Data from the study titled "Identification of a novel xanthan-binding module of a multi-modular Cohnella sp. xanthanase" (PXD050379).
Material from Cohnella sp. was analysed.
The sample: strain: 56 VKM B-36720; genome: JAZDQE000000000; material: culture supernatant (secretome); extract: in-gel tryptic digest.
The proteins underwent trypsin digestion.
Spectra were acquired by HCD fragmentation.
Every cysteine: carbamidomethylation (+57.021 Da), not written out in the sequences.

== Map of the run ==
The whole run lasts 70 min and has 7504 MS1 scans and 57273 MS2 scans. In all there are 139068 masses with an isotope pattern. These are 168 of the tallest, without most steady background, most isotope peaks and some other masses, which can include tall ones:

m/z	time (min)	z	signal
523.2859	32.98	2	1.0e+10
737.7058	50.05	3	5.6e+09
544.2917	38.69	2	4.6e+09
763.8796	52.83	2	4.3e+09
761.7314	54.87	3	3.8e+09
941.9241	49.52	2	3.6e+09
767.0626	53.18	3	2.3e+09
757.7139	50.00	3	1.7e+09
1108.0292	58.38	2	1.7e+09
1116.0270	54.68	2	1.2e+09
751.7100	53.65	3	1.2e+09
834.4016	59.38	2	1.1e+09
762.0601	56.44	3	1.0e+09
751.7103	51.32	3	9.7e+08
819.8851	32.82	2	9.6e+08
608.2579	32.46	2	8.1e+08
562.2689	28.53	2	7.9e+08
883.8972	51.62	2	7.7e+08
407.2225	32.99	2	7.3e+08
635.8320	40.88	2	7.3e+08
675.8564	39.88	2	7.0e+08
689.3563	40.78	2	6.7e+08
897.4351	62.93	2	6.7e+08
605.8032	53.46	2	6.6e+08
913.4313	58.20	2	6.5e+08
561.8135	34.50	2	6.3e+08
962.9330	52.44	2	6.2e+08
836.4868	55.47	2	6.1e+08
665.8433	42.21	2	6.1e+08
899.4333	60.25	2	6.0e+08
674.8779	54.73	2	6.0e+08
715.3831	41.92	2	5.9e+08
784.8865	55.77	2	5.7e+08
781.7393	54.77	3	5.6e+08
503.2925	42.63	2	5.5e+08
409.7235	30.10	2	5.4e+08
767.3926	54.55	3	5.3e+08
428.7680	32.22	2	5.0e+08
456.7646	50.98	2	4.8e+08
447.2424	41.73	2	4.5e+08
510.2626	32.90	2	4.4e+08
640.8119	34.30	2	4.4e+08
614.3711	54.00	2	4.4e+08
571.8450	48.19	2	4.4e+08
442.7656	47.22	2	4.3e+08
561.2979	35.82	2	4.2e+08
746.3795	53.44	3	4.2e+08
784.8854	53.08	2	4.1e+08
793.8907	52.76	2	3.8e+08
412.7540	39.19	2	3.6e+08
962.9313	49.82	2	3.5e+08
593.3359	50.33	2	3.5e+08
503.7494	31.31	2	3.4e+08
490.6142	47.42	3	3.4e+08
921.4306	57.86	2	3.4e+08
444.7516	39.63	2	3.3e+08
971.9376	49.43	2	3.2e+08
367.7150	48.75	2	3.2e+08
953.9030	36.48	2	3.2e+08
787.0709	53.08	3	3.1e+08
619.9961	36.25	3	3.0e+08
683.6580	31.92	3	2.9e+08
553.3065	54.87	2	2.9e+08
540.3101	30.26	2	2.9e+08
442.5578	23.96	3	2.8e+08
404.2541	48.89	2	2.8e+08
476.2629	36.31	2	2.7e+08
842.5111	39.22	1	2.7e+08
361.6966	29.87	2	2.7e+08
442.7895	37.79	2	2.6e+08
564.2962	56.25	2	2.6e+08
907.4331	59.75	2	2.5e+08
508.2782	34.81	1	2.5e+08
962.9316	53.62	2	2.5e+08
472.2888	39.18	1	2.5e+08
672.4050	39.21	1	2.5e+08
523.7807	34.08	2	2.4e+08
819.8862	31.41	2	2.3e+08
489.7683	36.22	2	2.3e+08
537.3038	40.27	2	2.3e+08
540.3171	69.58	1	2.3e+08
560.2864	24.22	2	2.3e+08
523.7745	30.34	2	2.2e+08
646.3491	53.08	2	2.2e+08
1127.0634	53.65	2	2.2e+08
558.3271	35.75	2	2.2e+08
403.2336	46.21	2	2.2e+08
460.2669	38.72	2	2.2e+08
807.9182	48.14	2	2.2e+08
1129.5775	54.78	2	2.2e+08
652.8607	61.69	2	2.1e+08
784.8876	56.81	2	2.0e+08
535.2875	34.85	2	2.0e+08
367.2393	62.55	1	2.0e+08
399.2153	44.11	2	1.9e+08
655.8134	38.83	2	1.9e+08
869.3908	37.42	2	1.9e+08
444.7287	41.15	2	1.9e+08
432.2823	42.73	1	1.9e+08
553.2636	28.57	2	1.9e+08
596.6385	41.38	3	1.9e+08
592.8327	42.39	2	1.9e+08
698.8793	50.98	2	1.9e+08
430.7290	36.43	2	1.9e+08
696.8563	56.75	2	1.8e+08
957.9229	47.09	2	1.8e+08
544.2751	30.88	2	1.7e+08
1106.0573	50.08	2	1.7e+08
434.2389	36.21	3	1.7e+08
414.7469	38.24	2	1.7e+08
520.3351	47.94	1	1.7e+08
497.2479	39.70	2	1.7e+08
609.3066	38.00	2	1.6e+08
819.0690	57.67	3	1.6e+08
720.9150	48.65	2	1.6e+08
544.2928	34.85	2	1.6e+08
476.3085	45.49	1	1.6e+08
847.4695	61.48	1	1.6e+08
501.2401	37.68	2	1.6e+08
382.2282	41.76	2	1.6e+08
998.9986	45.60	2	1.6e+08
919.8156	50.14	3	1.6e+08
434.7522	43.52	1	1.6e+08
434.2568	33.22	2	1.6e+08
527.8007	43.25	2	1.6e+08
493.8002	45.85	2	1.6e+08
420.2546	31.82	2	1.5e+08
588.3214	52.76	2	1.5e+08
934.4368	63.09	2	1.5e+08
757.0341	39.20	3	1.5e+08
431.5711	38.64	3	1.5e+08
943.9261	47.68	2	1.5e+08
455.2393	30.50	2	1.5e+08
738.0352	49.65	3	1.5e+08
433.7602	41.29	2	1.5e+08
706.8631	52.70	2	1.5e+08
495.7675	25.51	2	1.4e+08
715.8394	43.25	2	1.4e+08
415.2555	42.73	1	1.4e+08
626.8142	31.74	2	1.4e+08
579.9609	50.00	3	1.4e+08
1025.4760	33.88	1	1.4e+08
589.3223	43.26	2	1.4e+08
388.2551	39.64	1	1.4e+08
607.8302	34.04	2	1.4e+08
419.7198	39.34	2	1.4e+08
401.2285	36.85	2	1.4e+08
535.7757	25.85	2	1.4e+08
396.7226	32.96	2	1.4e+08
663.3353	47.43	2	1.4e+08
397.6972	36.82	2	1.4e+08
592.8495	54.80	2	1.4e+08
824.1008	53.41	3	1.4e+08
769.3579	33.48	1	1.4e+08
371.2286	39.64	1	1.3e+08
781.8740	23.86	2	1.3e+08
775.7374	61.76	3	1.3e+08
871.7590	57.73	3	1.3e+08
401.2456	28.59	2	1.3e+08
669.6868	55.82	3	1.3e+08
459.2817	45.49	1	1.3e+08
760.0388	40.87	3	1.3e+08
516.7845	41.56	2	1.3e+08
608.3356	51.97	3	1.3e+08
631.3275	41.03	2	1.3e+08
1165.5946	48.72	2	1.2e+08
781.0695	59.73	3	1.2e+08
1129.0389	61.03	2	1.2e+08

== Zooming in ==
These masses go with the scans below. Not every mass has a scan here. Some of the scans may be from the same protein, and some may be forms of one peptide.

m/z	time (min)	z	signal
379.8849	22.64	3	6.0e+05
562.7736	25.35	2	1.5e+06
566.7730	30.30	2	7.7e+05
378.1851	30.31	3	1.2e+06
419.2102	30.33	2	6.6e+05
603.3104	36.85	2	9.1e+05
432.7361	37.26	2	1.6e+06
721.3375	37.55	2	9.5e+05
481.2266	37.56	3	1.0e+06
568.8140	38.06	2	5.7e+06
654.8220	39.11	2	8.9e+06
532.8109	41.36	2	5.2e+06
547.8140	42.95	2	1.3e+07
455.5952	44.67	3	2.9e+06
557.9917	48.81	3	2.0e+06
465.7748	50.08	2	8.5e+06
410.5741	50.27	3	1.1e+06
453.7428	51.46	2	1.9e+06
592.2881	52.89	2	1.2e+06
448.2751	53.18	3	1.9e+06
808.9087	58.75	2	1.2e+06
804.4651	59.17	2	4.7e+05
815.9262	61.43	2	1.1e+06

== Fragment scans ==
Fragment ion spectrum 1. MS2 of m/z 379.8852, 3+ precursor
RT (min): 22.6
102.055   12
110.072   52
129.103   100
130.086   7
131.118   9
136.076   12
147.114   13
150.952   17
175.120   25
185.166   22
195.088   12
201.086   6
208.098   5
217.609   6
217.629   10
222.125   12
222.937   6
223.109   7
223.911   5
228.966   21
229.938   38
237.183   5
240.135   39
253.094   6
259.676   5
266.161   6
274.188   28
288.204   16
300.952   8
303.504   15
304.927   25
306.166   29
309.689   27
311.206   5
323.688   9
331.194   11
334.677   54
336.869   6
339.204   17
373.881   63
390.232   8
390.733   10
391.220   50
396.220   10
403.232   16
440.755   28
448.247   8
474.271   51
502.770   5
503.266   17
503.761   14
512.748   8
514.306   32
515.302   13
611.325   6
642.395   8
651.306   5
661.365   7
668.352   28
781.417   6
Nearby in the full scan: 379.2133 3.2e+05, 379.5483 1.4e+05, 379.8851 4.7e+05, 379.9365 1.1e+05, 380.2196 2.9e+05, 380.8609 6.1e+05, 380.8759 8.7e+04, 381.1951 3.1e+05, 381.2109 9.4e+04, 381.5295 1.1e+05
Fragment annotation: {"175.120": "y1 +R", "274.188": "y2 +V", "403.232": "y3 +E", "474.271": "y4 +A", "611.325": "y5 +H", "306.166": "y5²⁺", "668.352": "y6 +G", "334.677": "y6²⁺", "781.417": "y7 +I", "391.220": "y7²⁺", "440.755": "y8²⁺ +V", "336.869": "y9³⁺ +K", "240.135": "b2-H2O", "339.204": "b3-H2O", "323.688": "b6-H2O²⁺", "102.055": "a1", "373.881": "precursor-H2O³⁺", "195.088": "internal GH", "201.086": "internal AE", "110.072": "imm H"}
Likeliest peptide: EKVIGHAEVR, 99%
From: Translation initiation factor IF-2 (infB, A0ABT6THF9, Cohnella hashimotonis)

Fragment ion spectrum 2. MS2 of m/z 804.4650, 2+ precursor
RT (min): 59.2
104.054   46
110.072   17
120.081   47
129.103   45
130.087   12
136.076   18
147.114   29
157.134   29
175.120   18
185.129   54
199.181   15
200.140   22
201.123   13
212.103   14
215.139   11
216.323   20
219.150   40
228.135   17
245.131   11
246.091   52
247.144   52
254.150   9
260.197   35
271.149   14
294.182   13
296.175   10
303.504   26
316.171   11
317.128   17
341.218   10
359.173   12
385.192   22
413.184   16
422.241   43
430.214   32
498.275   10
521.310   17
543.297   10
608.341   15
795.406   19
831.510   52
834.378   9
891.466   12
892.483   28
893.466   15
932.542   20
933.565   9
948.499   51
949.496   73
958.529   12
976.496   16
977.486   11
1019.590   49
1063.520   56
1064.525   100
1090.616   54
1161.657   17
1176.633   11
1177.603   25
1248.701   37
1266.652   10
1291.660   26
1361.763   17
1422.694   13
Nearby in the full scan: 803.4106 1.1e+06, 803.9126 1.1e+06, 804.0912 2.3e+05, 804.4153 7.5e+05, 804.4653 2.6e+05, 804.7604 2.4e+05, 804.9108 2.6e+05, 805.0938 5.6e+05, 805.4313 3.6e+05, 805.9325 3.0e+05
Fragment annotation: {"175.120": "y1 +R", "831.510": "y7", "932.542": "y8 +T", "1019.590": "y9 +S", "1090.616": "y10 +A", "1161.657": "y11 +A", "1248.701": "y12 +S", "1361.763": "y13 +I", "247.144": "b2 +FV", "219.150": "a2", "120.081": "imm F", "136.076": "imm Y"}
Likeliest peptide: FVISAASTPVIYLAR, 98%
From: Probable queuosine precursor transporter (KB449_25485, A0ABT6TND7, Cohnella hashimotonis)

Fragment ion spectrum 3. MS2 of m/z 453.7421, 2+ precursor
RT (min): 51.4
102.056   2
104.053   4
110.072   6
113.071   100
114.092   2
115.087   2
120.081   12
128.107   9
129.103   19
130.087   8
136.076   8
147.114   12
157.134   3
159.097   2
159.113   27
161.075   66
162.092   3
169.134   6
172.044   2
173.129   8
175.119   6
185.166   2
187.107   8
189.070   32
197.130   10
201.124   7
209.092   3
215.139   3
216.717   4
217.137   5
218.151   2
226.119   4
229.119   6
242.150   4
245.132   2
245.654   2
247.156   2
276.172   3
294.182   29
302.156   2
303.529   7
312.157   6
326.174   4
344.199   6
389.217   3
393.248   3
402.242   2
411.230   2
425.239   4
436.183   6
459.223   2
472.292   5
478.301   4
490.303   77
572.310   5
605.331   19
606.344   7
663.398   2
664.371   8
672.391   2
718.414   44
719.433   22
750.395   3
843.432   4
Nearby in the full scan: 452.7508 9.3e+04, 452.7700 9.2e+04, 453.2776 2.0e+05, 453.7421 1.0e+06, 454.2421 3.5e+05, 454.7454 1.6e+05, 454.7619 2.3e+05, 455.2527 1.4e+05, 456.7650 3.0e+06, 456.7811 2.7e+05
Fragment annotation: {"147.114": "y1 +K", "294.182": "y2 +F", "393.248": "y3 +V", "490.303": "y4 +P", "245.654": "y4²⁺", "605.331": "y5 +D", "718.414": "y6 +L", "189.070": "b2 +GM", "302.156": "b3 +L", "129.103": "y1-H2O", "130.087": "y1-NH3", "276.172": "y2-H2O", "472.292": "y4-H2O", "161.075": "a2", "169.134": "internal PV-CO", "197.130": "internal PV", "201.124": "internal LD-CO", "217.137": "internal ML-CO", "229.119": "internal LD", "245.132": "internal ML", "312.157": "internal DPV", "326.174": "internal LDP", "344.199": "internal PVF", "425.239": "internal LDPV", "459.223": "internal DPVF", "104.053": "imm M", "120.081": "imm F"}
Likeliest peptide: GMLDPVFK, 99%
From: Translation initiation factor IF-2 (infB, A0ABT6THF9, Cohnella hashimotonis)

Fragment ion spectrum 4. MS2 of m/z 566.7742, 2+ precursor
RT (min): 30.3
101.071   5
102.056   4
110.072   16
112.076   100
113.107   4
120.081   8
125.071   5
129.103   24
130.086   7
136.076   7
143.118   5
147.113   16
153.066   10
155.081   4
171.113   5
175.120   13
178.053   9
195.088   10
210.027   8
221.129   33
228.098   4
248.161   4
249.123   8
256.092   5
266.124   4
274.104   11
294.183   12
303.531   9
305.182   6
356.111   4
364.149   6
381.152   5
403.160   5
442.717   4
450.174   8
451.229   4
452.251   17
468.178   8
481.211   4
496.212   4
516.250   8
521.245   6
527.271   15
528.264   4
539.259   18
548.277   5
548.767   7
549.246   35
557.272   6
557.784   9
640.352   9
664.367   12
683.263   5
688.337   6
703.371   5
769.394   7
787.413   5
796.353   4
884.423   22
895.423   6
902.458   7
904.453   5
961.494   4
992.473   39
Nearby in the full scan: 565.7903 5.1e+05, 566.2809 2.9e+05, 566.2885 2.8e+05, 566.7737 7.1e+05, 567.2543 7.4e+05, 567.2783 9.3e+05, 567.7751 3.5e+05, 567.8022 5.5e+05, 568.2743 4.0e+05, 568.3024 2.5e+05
Fragment annotation: {"175.120": "y1 +R", "527.271": "y4 +SHQ", "640.352": "y5 +I", "769.394": "y6 +E", "884.423": "y7 +D", "442.717": "y7²⁺", "516.250": "y8²⁺ +F", "249.123": "b2 +TF", "364.149": "b3 +D", "221.129": "a2", "101.071": "imm Q", "102.056": "imm E", "110.072": "imm H", "120.081": "imm F"}
Likeliest peptide: TFDEISHQR, 99%
From: Homoserine O-acetyltransferase (metA, A0ABT6TCU5, Cohnella hashimotonis)

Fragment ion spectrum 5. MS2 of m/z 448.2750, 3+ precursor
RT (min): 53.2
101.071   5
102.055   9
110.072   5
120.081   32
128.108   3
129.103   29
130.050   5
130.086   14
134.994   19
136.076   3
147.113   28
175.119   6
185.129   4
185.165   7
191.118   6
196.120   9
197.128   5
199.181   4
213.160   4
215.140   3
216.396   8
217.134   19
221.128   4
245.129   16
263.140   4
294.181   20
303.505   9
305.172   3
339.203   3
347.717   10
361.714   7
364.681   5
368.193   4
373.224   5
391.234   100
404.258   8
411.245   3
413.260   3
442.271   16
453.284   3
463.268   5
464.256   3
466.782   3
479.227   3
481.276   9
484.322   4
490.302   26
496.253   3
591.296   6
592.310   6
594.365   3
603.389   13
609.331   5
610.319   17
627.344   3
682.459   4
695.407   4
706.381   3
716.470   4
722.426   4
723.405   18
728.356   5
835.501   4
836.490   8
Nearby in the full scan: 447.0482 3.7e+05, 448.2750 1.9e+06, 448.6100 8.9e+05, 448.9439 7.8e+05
Fragment annotation: no ion series assigned
Likeliest peptide: not identified

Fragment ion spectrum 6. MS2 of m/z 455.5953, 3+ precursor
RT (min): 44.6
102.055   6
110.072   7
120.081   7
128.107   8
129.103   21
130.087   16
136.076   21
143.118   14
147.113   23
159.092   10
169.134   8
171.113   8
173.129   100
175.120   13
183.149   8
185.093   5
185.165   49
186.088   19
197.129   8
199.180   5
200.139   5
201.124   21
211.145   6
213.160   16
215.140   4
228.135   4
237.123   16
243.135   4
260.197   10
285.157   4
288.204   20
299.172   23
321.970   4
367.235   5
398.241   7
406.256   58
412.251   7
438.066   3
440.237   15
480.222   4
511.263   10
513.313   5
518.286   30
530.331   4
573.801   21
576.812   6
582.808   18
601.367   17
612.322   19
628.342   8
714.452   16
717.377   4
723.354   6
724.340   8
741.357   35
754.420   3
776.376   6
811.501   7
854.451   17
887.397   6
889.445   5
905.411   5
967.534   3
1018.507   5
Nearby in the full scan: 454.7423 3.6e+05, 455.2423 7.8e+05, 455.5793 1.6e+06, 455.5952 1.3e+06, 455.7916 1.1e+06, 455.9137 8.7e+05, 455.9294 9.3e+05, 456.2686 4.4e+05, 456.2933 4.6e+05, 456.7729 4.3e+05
Fragment annotation: {"175.120": "y1 +R", "440.237": "y4 +GAH", "612.322": "y6 +TA", "854.451": "y8 +IE", "967.534": "y9 +L", "576.812": "y11²⁺ +AN", "213.160": "b2 +LV", "398.241": "b4 +AN", "723.354": "y7-H2O", "724.340": "y7-NH3", "185.165": "a2", "285.157": "internal VAN", "299.172": "internal ANL", "102.055": "imm E", "110.072": "imm H"}
Likeliest peptide: LVANLIETAGAHR, 99%
From: Ribose-phosphate pyrophosphokinase (prs, A0ABT6TRF6, Cohnella hashimotonis)
Probable co-eluting peptide: VPLAVNIGK (2+, m/z 455.79): y1 147.113, b2 197.129, y5 530.331, y6 601.367, y7 714.452, y8 811.501

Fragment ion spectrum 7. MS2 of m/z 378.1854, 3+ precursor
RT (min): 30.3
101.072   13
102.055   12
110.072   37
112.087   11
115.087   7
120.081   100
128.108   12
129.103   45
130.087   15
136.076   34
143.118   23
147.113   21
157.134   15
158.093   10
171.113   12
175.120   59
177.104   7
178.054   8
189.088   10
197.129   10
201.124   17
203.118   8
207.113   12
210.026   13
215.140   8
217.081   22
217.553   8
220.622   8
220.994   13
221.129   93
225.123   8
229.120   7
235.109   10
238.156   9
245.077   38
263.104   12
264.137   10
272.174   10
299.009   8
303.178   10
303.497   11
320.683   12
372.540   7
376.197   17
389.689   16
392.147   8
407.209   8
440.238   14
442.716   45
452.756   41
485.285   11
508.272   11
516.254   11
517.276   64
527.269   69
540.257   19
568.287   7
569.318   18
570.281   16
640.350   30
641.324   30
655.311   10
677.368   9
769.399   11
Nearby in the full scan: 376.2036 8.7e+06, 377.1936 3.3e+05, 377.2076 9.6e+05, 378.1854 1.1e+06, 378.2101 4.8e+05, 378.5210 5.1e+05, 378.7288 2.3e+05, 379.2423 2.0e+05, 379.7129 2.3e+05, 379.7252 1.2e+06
Same neutral mass as scan 4, in a different charge state and at about the same time. Shared peaks include that scan's y1, y4, y5, y6, y7²⁺ and y8²⁺.
Fragment annotation: {"175.120": "y1 +R", "303.178": "y2 +Q", "440.238": "y3 +H", "220.622": "y3²⁺", "527.269": "y4 +S", "264.137": "y4²⁺", "640.350": "y5 +I", "320.683": "y5²⁺", "769.399": "y6 +E", "442.716": "y7²⁺ +D", "516.254": "y8²⁺ +F", "158.093": "y1-NH3", "376.197": "y6-H2O²⁺", "221.129": "a2", "201.124": "internal IS", "217.081": "internal DE-CO", "235.109": "internal FD-CO", "245.077": "internal DE", "263.104": "internal FD", "392.147": "internal FDE", "101.072": "imm Q", "102.055": "imm E", "110.072": "imm H", "112.087": "imm R-NH3", "120.081": "imm F"}
Likeliest peptide: TFDEISHQR, 99%
From: Homoserine O-acetyltransferase (metA, A0ABT6TCU5, Cohnella hashimotonis)

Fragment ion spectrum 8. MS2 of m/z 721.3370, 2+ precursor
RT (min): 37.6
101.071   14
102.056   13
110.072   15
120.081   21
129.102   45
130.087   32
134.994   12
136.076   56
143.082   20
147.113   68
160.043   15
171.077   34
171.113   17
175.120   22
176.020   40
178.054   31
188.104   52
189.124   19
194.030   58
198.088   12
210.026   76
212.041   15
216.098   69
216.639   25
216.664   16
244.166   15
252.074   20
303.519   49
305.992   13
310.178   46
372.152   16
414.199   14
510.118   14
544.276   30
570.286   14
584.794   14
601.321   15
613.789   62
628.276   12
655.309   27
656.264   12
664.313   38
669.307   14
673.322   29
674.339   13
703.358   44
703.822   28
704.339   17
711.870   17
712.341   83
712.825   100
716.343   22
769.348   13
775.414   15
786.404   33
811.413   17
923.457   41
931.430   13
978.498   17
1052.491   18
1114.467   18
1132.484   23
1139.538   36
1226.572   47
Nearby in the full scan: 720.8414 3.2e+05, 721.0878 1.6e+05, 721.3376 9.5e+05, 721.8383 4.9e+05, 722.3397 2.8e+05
Fragment annotation: {"147.113": "y1 +K", "310.178": "y2 +Y", "544.276": "y4 +SF", "673.322": "y5 +E", "786.404": "y6 +L", "923.457": "y7 +H", "1139.538": "y9 +SE", "1226.572": "y10 +S", "613.789": "y10²⁺", "664.313": "y11²⁺ +T", "216.098": "b2 +NT", "656.264": "b6", "769.348": "b7 +L", "1132.484": "b10 +ESF", "129.102": "y1-H2O", "130.087": "y1-NH3", "655.309": "y5-H2O", "198.088": "b2-H2O", "372.152": "b4-H2O", "188.104": "a2", "712.825": "precursor-NH3²⁺", "102.056": "imm E", "110.072": "imm H", "120.081": "imm F", "136.076": "imm Y"}
Likeliest peptide: NTSSEHLESFYK, 99%
From: Homoserine O-acetyltransferase (metA, A0ABT6TCU5, Cohnella hashimotonis)

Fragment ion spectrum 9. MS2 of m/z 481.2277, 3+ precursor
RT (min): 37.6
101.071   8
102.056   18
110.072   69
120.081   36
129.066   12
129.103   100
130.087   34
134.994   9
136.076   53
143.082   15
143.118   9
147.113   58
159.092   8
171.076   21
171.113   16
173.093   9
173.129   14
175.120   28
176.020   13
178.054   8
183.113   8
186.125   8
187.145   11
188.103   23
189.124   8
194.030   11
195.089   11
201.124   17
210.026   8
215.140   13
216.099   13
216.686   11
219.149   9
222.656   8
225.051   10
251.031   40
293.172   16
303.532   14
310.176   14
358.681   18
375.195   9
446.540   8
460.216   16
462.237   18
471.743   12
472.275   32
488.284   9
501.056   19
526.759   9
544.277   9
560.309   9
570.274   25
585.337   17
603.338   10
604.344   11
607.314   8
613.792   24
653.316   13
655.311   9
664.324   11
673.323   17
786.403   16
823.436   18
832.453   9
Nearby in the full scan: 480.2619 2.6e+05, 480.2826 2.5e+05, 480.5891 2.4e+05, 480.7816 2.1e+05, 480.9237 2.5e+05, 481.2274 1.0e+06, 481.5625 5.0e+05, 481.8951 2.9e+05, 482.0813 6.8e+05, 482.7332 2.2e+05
The same neutral mass as scan 8, at another charge and at about the same time. Shared peaks include that scan's b2, y1, y2, y4, y5, y6, y10²⁺ and y11²⁺.
Fragment annotation: {"147.113": "y1 +K", "310.176": "y2 +Y", "544.277": "y4 +SF", "673.323": "y5 +E", "786.403": "y6 +L", "462.237": "y7²⁺ +H", "526.759": "y8²⁺ +E", "570.274": "y9²⁺ +S", "613.792": "y10²⁺ +S", "664.324": "y11²⁺ +T", "216.099": "b2 +NT", "129.103": "y1-H2O", "130.087": "y1-NH3", "655.311": "y5-H2O", "188.103": "a2", "102.056": "imm E", "110.072": "imm H", "120.081": "imm F", "136.076": "imm Y"}
Likeliest peptide: NTSSEHLESFYK, 99%
From: Homoserine O-acetyltransferase (metA, A0ABT6TCU5, Cohnella hashimotonis)

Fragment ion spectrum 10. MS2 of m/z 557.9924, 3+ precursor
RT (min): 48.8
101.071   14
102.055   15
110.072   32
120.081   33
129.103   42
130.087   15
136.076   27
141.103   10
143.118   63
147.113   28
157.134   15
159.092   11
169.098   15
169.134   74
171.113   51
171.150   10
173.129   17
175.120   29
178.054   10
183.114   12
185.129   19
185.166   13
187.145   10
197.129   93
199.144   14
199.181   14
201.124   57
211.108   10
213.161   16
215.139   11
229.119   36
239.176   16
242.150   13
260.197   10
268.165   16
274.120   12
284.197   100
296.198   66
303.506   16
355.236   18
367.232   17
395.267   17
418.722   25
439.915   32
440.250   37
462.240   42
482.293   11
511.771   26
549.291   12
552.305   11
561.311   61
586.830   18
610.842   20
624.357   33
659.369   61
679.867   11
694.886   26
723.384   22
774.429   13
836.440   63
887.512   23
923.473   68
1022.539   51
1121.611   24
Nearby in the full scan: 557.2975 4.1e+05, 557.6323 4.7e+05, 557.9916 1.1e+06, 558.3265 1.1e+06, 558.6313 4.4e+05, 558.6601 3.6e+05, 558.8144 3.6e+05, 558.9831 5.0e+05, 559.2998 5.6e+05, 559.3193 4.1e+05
Fragment annotation: {"175.120": "y1 +R", "624.357": "y6", "836.440": "y8 +PD", "418.722": "y8²⁺", "923.473": "y9 +S", "462.240": "y9²⁺", "1022.539": "y10 +V", "511.771": "y10²⁺", "1121.611": "y11 +V", "561.311": "y11²⁺", "610.842": "y12²⁺ +V", "659.369": "y13²⁺ +P", "694.886": "y14²⁺ +A", "171.113": "b2 +GL", "284.197": "b3 +I", "355.236": "b4 +A", "143.118": "a2", "141.103": "internal AP-CO", "157.134": "internal IA-CO", "169.098": "internal AP", "169.134": "internal PV-CO", "171.150": "internal VV-CO", "185.129": "internal IA", "197.129": "internal PV", "199.144": "internal VV", "268.165": "internal APV", "296.198": "internal PVV", "395.267": "internal LIAP", "110.072": "imm H"}
Likeliest peptide: GLIAPVVVSPDHGGVVR, 99%
From: Ribose-phosphate pyrophosphokinase (prs, A0ABT6TRF6, Cohnella hashimotonis)

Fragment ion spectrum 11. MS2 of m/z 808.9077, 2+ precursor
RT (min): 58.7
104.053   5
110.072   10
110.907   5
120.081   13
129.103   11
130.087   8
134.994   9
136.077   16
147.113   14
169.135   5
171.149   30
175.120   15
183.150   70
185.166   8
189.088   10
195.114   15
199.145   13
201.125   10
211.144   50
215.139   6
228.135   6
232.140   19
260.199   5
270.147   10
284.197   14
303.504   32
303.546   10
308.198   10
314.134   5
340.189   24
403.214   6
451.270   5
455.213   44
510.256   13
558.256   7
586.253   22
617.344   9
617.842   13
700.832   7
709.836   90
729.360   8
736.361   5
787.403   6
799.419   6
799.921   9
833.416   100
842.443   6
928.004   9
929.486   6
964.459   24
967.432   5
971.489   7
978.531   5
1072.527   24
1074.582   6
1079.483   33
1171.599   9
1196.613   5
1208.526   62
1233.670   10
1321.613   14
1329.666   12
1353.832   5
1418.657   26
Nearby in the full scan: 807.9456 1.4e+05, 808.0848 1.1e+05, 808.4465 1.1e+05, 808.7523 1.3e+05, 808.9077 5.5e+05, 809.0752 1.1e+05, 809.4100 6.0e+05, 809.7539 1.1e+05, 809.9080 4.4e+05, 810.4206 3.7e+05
Fragment annotation: {"175.120": "y1 +R", "451.270": "y3 +YL", "729.360": "y5 +YD", "842.443": "y6 +I", "971.489": "y7 +E", "1072.527": "y8 +T", "1171.599": "y9 +V", "1329.666": "y11 +GT", "189.088": "b2 +ST", "270.147": "b3-H2O", "799.921": "precursor-H2O²⁺", "136.077": "imm Y"}
Likeliest peptide: STVGTVTEIYDYLR, 90%
From: UvrABC system protein A (uvrA, A0ABT6TU61, Cohnella hashimotonis)

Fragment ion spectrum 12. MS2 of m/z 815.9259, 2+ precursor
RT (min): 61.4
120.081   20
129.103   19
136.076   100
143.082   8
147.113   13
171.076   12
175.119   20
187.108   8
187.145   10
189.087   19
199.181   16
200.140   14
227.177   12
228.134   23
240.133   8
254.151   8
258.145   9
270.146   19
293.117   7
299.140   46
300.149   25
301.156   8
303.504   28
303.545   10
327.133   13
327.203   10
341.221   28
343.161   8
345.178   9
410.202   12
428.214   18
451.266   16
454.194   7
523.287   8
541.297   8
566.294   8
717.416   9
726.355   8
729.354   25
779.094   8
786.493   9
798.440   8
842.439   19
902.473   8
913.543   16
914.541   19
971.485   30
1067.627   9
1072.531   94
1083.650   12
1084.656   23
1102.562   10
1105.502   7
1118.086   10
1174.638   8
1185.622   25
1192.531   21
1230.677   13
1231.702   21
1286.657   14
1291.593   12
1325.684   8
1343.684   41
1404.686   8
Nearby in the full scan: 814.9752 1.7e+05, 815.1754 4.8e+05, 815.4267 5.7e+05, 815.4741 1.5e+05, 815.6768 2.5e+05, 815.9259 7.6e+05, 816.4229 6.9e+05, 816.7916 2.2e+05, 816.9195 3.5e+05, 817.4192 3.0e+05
Fragment annotation: no ion series assigned
Likeliest peptide: not identified

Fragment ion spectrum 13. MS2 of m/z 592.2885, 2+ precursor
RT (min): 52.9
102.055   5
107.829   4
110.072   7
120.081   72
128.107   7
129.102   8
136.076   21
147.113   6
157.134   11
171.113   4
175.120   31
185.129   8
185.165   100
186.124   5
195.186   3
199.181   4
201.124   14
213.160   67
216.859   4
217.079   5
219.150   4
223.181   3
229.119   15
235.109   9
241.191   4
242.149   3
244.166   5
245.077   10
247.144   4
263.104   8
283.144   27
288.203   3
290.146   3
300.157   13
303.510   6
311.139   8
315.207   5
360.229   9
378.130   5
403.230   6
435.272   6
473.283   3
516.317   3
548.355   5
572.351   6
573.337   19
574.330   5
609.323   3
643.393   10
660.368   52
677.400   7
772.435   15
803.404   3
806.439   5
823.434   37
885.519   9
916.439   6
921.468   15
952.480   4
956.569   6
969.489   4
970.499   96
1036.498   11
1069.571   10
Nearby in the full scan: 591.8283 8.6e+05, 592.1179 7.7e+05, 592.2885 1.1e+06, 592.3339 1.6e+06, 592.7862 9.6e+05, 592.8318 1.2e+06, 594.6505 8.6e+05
Fragment annotation: {"175.120": "y1 +R", "288.203": "y2 +L", "435.272": "y3 +F", "548.355": "y4 +I", "677.400": "y5 +E", "806.439": "y6 +E", "921.468": "y7 +D", "1036.498": "y8 +D", "263.104": "b2 +FD", "378.130": "b3 +D", "660.368": "y5-NH3", "235.109": "a2", "102.055": "imm E", "120.081": "imm F"}
Likeliest peptide: FDDEEIFLR, 99%
From: Magnesium transport protein CorA (corA, A0ABT6TFN5, Cohnella hashimotonis)

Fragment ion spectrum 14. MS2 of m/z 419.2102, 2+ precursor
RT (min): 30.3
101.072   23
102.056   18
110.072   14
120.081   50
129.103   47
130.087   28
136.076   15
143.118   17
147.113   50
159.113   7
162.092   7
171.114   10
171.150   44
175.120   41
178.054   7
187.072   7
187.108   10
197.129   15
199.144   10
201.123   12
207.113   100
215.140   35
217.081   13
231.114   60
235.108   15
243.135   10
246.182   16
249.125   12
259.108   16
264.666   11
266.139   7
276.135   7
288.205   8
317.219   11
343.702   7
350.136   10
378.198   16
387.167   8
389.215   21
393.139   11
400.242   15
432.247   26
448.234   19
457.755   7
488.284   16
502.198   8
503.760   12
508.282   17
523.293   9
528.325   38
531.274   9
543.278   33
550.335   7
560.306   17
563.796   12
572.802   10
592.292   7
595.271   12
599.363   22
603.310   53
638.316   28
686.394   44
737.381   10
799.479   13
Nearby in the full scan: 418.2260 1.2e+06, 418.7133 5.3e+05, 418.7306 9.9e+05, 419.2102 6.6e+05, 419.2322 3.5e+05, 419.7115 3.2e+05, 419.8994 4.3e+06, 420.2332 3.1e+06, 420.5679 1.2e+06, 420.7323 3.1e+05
Fragment annotation: {"147.113": "y1 +K", "389.215": "y4 +GGQ", "488.284": "y5 +V", "603.310": "y6 +D", "235.108": "b2 +SF", "350.136": "b3 +D", "129.103": "y1-H2O", "130.087": "y1-NH3", "207.113": "a2", "101.072": "imm Q", "120.081": "imm F"}
Likeliest peptide: SFDVGGQK, 65% / none of these, 35%
From: ABC transporter ATP-binding protein (KB449_16195, A0ABT6TI57, Cohnella hashimotonis), if the peptide is right
Probable co-eluting peptide: IETDLSAPQKR (3+, m/z 419.90): y1 175.120, b2 243.135, y4 528.325, y5 599.363, y6 686.394, y7 799.479

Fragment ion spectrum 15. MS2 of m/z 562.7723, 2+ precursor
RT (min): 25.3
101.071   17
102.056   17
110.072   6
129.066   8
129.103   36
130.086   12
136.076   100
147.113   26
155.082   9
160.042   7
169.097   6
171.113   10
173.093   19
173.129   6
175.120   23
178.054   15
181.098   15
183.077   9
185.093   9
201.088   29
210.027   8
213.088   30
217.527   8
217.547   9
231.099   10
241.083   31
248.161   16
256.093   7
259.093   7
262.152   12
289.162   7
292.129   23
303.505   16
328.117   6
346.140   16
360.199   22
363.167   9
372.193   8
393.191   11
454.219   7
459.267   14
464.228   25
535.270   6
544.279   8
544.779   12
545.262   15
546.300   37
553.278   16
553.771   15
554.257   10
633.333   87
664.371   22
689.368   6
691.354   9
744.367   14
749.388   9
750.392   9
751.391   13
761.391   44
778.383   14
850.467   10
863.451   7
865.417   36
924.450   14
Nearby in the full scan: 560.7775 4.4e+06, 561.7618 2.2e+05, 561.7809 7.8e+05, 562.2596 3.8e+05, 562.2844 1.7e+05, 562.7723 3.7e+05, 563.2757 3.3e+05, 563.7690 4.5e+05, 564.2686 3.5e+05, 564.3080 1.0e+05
Fragment annotation: {"175.120": "y1 +R", "289.162": "y2 +N", "360.199": "y3 +A", "459.267": "y4 +V", "546.300": "y5 +S", "633.333": "y6 +S", "761.391": "y7 +Q", "924.450": "y8 +Y", "201.088": "b2 +EA", "744.367": "y7-NH3", "372.193": "y7-H2O²⁺", "454.219": "y8-NH3²⁺", "183.077": "b2-H2O", "346.140": "b3-H2O", "102.056": "a1", "173.093": "a2", "553.771": "precursor-H2O²⁺", "554.257": "precursor-NH3²⁺", "171.113": "internal VA", "292.129": "internal YQ", "363.167": "internal AYQ", "101.071": "imm Q", "136.076": "imm Y"}
Likeliest peptide: EAYQSSVANR, 99%
From: Magnesium transport protein CorA (corA, A0ABT6TFN5, Cohnella hashimotonis)

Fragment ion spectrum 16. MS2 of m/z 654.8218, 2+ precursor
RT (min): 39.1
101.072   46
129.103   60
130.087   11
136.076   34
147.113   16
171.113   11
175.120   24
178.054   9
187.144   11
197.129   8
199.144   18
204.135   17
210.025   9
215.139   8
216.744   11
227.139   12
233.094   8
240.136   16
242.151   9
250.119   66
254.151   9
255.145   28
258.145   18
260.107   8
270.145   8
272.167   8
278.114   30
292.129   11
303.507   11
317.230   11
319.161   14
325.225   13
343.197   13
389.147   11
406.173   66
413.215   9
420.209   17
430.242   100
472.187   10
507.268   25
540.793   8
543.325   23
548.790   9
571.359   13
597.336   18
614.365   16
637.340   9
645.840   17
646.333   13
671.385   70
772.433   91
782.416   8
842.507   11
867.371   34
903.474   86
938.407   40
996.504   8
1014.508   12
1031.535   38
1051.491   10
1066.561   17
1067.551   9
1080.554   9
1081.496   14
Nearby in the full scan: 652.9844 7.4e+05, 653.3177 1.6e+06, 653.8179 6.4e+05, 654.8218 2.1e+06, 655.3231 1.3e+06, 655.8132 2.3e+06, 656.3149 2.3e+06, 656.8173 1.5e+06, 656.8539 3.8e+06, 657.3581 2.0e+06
Fragment annotation: {"147.113": "y1 +K", "204.135": "y2 +G", "319.161": "y3 +D", "420.209": "y4 +T", "867.371": "y8", "938.407": "y9 +A", "1051.491": "y10 +I", "258.145": "b3 +VGT", "130.087": "y1-NH3", "240.136": "b3-H2O", "129.103": "a2"}
Likeliest peptide: VGTIAGCMVTDGK, 99%
From: Translation initiation factor IF-2 (infB, A0ABT6THF9, Cohnella hashimotonis)

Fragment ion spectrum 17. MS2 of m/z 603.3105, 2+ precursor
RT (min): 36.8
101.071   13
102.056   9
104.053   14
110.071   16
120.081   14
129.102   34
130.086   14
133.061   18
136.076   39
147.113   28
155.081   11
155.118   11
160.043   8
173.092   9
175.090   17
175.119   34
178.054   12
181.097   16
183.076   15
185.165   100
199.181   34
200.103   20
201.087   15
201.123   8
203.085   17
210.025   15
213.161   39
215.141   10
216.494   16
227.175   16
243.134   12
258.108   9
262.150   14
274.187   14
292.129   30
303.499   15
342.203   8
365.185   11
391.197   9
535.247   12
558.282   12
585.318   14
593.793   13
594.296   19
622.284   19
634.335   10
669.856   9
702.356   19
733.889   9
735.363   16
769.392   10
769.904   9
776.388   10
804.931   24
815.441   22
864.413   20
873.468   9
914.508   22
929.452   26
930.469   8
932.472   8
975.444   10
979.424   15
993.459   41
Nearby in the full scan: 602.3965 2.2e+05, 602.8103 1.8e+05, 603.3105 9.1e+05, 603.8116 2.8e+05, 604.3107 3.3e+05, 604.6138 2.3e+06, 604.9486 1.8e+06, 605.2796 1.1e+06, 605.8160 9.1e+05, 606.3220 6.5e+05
Fragment annotation: {"147.113": "y1 +K", "365.185": "y3 +AM[+15.9949]", "622.284": "y5 +EQ", "735.363": "y6 +I", "864.413": "y7 +E", "993.459": "y8 +E", "213.161": "b2 +VI", "342.203": "b3 +E", "129.102": "y1-H2O", "130.086": "y1-NH3", "929.452": "y8-CH4SO", "975.444": "y8-H2O", "185.165": "a2", "594.296": "precursor-H2O²⁺", "101.071": "imm Q", "102.056": "imm E", "104.053": "imm M"}
Likeliest peptide: VIEEIEQAM[+15.9949]K, 99%
From: Translation initiation factor IF-2 (infB, A0ABT6THF9, Cohnella hashimotonis)

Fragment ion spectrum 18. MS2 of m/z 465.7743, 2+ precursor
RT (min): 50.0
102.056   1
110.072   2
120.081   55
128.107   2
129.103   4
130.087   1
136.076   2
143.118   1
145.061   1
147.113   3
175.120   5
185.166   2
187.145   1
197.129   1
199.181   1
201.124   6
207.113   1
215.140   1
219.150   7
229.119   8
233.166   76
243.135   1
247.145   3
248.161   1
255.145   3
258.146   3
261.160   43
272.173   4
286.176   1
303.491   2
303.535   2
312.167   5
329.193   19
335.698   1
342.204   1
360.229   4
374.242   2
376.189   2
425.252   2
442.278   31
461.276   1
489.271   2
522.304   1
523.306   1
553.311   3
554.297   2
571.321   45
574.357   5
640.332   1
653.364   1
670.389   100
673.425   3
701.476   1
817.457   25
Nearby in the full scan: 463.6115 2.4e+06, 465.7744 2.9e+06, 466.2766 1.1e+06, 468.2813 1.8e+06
Fragment annotation: {"147.113": "y1 +K", "374.242": "y3 +LN", "489.271": "y4 +D", "215.140": "b2 +TL", "286.176": "b3 +A", "442.278": "b4 +R", "670.389": "b6 +DL", "335.698": "b6²⁺", "129.103": "y1-H2O", "130.087": "y1-NH3", "197.129": "b2-H2O", "425.252": "b4-NH3", "653.364": "b6-NH3", "187.145": "a2"}
Likeliest peptide: TLARDLNK, 85% / LFVDIAPR, 10%
The fragments do not clearly separate these candidates.
From: UvrABC system protein A (uvrA, A0ABT6TU61, Cohnella hashimotonis)

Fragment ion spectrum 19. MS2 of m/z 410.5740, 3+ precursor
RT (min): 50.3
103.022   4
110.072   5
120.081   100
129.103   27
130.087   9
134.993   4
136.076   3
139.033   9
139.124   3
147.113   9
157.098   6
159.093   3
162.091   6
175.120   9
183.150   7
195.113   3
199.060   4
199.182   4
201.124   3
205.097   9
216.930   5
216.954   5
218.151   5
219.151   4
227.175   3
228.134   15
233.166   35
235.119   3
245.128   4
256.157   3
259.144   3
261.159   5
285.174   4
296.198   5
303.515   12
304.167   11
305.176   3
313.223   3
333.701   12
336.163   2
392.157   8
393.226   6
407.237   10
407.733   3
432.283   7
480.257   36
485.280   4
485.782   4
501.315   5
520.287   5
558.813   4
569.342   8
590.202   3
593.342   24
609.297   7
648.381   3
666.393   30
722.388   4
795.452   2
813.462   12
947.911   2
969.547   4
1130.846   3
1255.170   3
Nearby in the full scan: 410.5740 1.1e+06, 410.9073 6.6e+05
Fragment annotation: {"147.113": "y1 +K", "218.151": "y2 +A", "432.283": "y4 +TI", "569.342": "y5 +H", "285.174": "y5²⁺", "666.393": "y6 +P", "333.701": "y6²⁺", "813.462": "y7 +F", "407.237": "y7²⁺", "969.547": "y9 +GV", "485.280": "y9²⁺", "558.813": "y10²⁺ +F", "261.159": "b2 +LF", "129.103": "y1-H2O", "130.087": "y1-NH3", "201.124": "y2-NH3", "313.223": "y3-H2O", "648.381": "y6-H2O", "795.452": "y7-H2O", "233.166": "a2", "157.098": "internal GV", "205.097": "internal FG", "235.119": "internal PH", "245.128": "internal FP", "304.167": "internal FGV", "520.287": "internal PHTIA", "110.072": "imm H", "120.081": "imm F", "485.782": "y9²⁺ isotope"}
Likeliest peptide: LFGVFPHTIAK, 99%
From: Homoserine O-acetyltransferase (metA, A0ABT6TCU5, Cohnella hashimotonis)

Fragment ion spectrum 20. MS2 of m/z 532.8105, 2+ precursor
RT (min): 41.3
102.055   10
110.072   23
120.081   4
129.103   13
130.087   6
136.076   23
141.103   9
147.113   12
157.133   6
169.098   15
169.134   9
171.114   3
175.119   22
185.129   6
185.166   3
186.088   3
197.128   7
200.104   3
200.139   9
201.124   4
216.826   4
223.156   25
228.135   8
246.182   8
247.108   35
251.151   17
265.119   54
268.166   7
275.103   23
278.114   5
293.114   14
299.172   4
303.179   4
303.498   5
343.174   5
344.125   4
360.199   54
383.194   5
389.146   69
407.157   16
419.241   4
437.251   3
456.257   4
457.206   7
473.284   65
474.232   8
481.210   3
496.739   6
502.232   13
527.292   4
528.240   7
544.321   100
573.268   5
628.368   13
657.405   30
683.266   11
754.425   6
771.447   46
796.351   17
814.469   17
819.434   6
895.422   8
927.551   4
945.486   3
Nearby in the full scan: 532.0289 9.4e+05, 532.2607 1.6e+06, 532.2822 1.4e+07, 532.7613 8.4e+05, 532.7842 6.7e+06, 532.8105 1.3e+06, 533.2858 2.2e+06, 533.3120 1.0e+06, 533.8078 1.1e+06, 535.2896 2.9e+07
Fragment annotation: {"147.113": "y1 +K", "246.182": "y2 +V", "628.368": "y6", "814.469": "y8 +SV", "927.551": "y9 +I", "251.151": "b2 +HI", "437.251": "b4 +SV", "819.434": "b8", "129.103": "y1-H2O", "130.087": "y1-NH3", "419.241": "b4-H2O", "223.156": "a2", "110.072": "imm H"}
Likeliest peptide: HISVPLGDVK, 90%
From: Ribose-phosphate pyrophosphokinase (prs, A0ABT6TRF6, Cohnella hashimotonis)

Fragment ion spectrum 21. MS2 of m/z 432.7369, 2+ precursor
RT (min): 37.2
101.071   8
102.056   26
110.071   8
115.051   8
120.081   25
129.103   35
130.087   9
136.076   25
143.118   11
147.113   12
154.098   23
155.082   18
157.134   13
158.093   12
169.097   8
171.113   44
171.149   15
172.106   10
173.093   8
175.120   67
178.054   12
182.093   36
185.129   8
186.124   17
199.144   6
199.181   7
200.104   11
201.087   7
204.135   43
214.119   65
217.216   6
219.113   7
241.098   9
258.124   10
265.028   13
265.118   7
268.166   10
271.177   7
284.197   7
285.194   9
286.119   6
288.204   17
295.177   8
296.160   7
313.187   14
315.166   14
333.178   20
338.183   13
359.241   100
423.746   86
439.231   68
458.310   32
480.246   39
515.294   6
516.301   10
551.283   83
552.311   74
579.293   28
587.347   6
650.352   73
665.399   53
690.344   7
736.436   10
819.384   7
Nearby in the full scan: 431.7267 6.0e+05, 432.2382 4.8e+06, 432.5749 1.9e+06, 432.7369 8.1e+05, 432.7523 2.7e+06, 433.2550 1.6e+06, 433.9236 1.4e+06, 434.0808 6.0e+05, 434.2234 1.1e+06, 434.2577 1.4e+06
Fragment annotation: {"147.113": "y1 +K", "204.135": "y2 +G", "333.178": "y3 +E", "480.246": "y4 +F", "551.283": "y5 +A", "650.352": "y6 +V", "115.051": "b2 +GG", "214.119": "b3 +V", "313.187": "b4 +V", "129.103": "y1-H2O", "130.087": "y1-NH3", "315.166": "y3-H2O", "295.177": "b4-H2O", "186.124": "a3", "285.194": "a4", "102.056": "imm E", "120.081": "imm F"}
Likeliest peptide: GGVVAFEGK with an M+1 precursor, 99%
From: Translation initiation factor IF-2 (infB, A0ABT6THF9, Cohnella hashimotonis)

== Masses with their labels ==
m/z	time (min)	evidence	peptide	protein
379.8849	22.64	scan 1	EKVIGHAEVR	infB
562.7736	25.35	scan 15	EAYQSSVANR	corA
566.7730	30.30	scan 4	TFDEISHQR	metA
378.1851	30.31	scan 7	TFDEISHQR	metA
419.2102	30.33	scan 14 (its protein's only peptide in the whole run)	SFDVGGQK (uncertain)	ABC transporter ATP-binding protein (A0ABT6TI57), if the peptide is right (rests on one peptide)
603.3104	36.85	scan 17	VIEEIEQAM[+15.9949]K	infB
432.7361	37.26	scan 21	GGVVAFEGK with an M+1 precursor	infB
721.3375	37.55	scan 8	NTSSEHLESFYK	metA
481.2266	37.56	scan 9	NTSSEHLESFYK	metA
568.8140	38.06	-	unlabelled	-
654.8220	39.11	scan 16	VGTIAGCMVTDGK	infB
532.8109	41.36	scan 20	HISVPLGDVK	prs
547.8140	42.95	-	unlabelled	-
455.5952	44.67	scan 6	LVANLIETAGAHR	prs
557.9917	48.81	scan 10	GLIAPVVVSPDHGGVVR	prs
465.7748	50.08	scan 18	TLARDLNK	uvrA
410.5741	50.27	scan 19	LFGVFPHTIAK	metA
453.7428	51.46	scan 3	GMLDPVFK	infB
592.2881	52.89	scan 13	FDDEEIFLR	corA
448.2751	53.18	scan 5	unlabelled	-
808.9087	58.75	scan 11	STVGTVTEIYDYLR	uvrA
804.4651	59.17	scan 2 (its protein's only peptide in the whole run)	FVISAASTPVIYLAR	Probable queuosine precursor transporter (A0ABT6TND7) (rests on one peptide)
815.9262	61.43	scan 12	unlabelled	-

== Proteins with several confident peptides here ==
- Scans 1, 3, 16, 17 and 21: 5 peptides of Translation initiation factor IF-2 (infB, A0ABT6THF9, Cohnella hashimotonis). These scans cover residues 920-947, 955-967 and 979-987 of its 1033 residues.
- Scans 4, 7, 8, 9 and 19: 3 peptides of Homoserine O-acetyltransferase (metA, A0ABT6TCU5, Cohnella hashimotonis). These scans cover residues 79-99 and 164-174 of its 305 residues.
- Scans 6, 10 and 20: 3 peptides of Ribose-phosphate pyrophosphokinase (prs, A0ABT6TRF6, Cohnella hashimotonis). These scans cover residues 26-35, 115-127 and 163-179 of its 318 residues.
- Scans 11 and 18: 2 peptides of UvrABC system protein A (uvrA, A0ABT6TU61, Cohnella hashimotonis). These scans cover residues 98-111 and 656-663 of its 954 residues.
- Scans 13 and 15: 2 peptides of Magnesium transport protein CorA (corA, A0ABT6TFN5, Cohnella hashimotonis). These scans cover residues 81-89 and 237-246 of its 311 residues.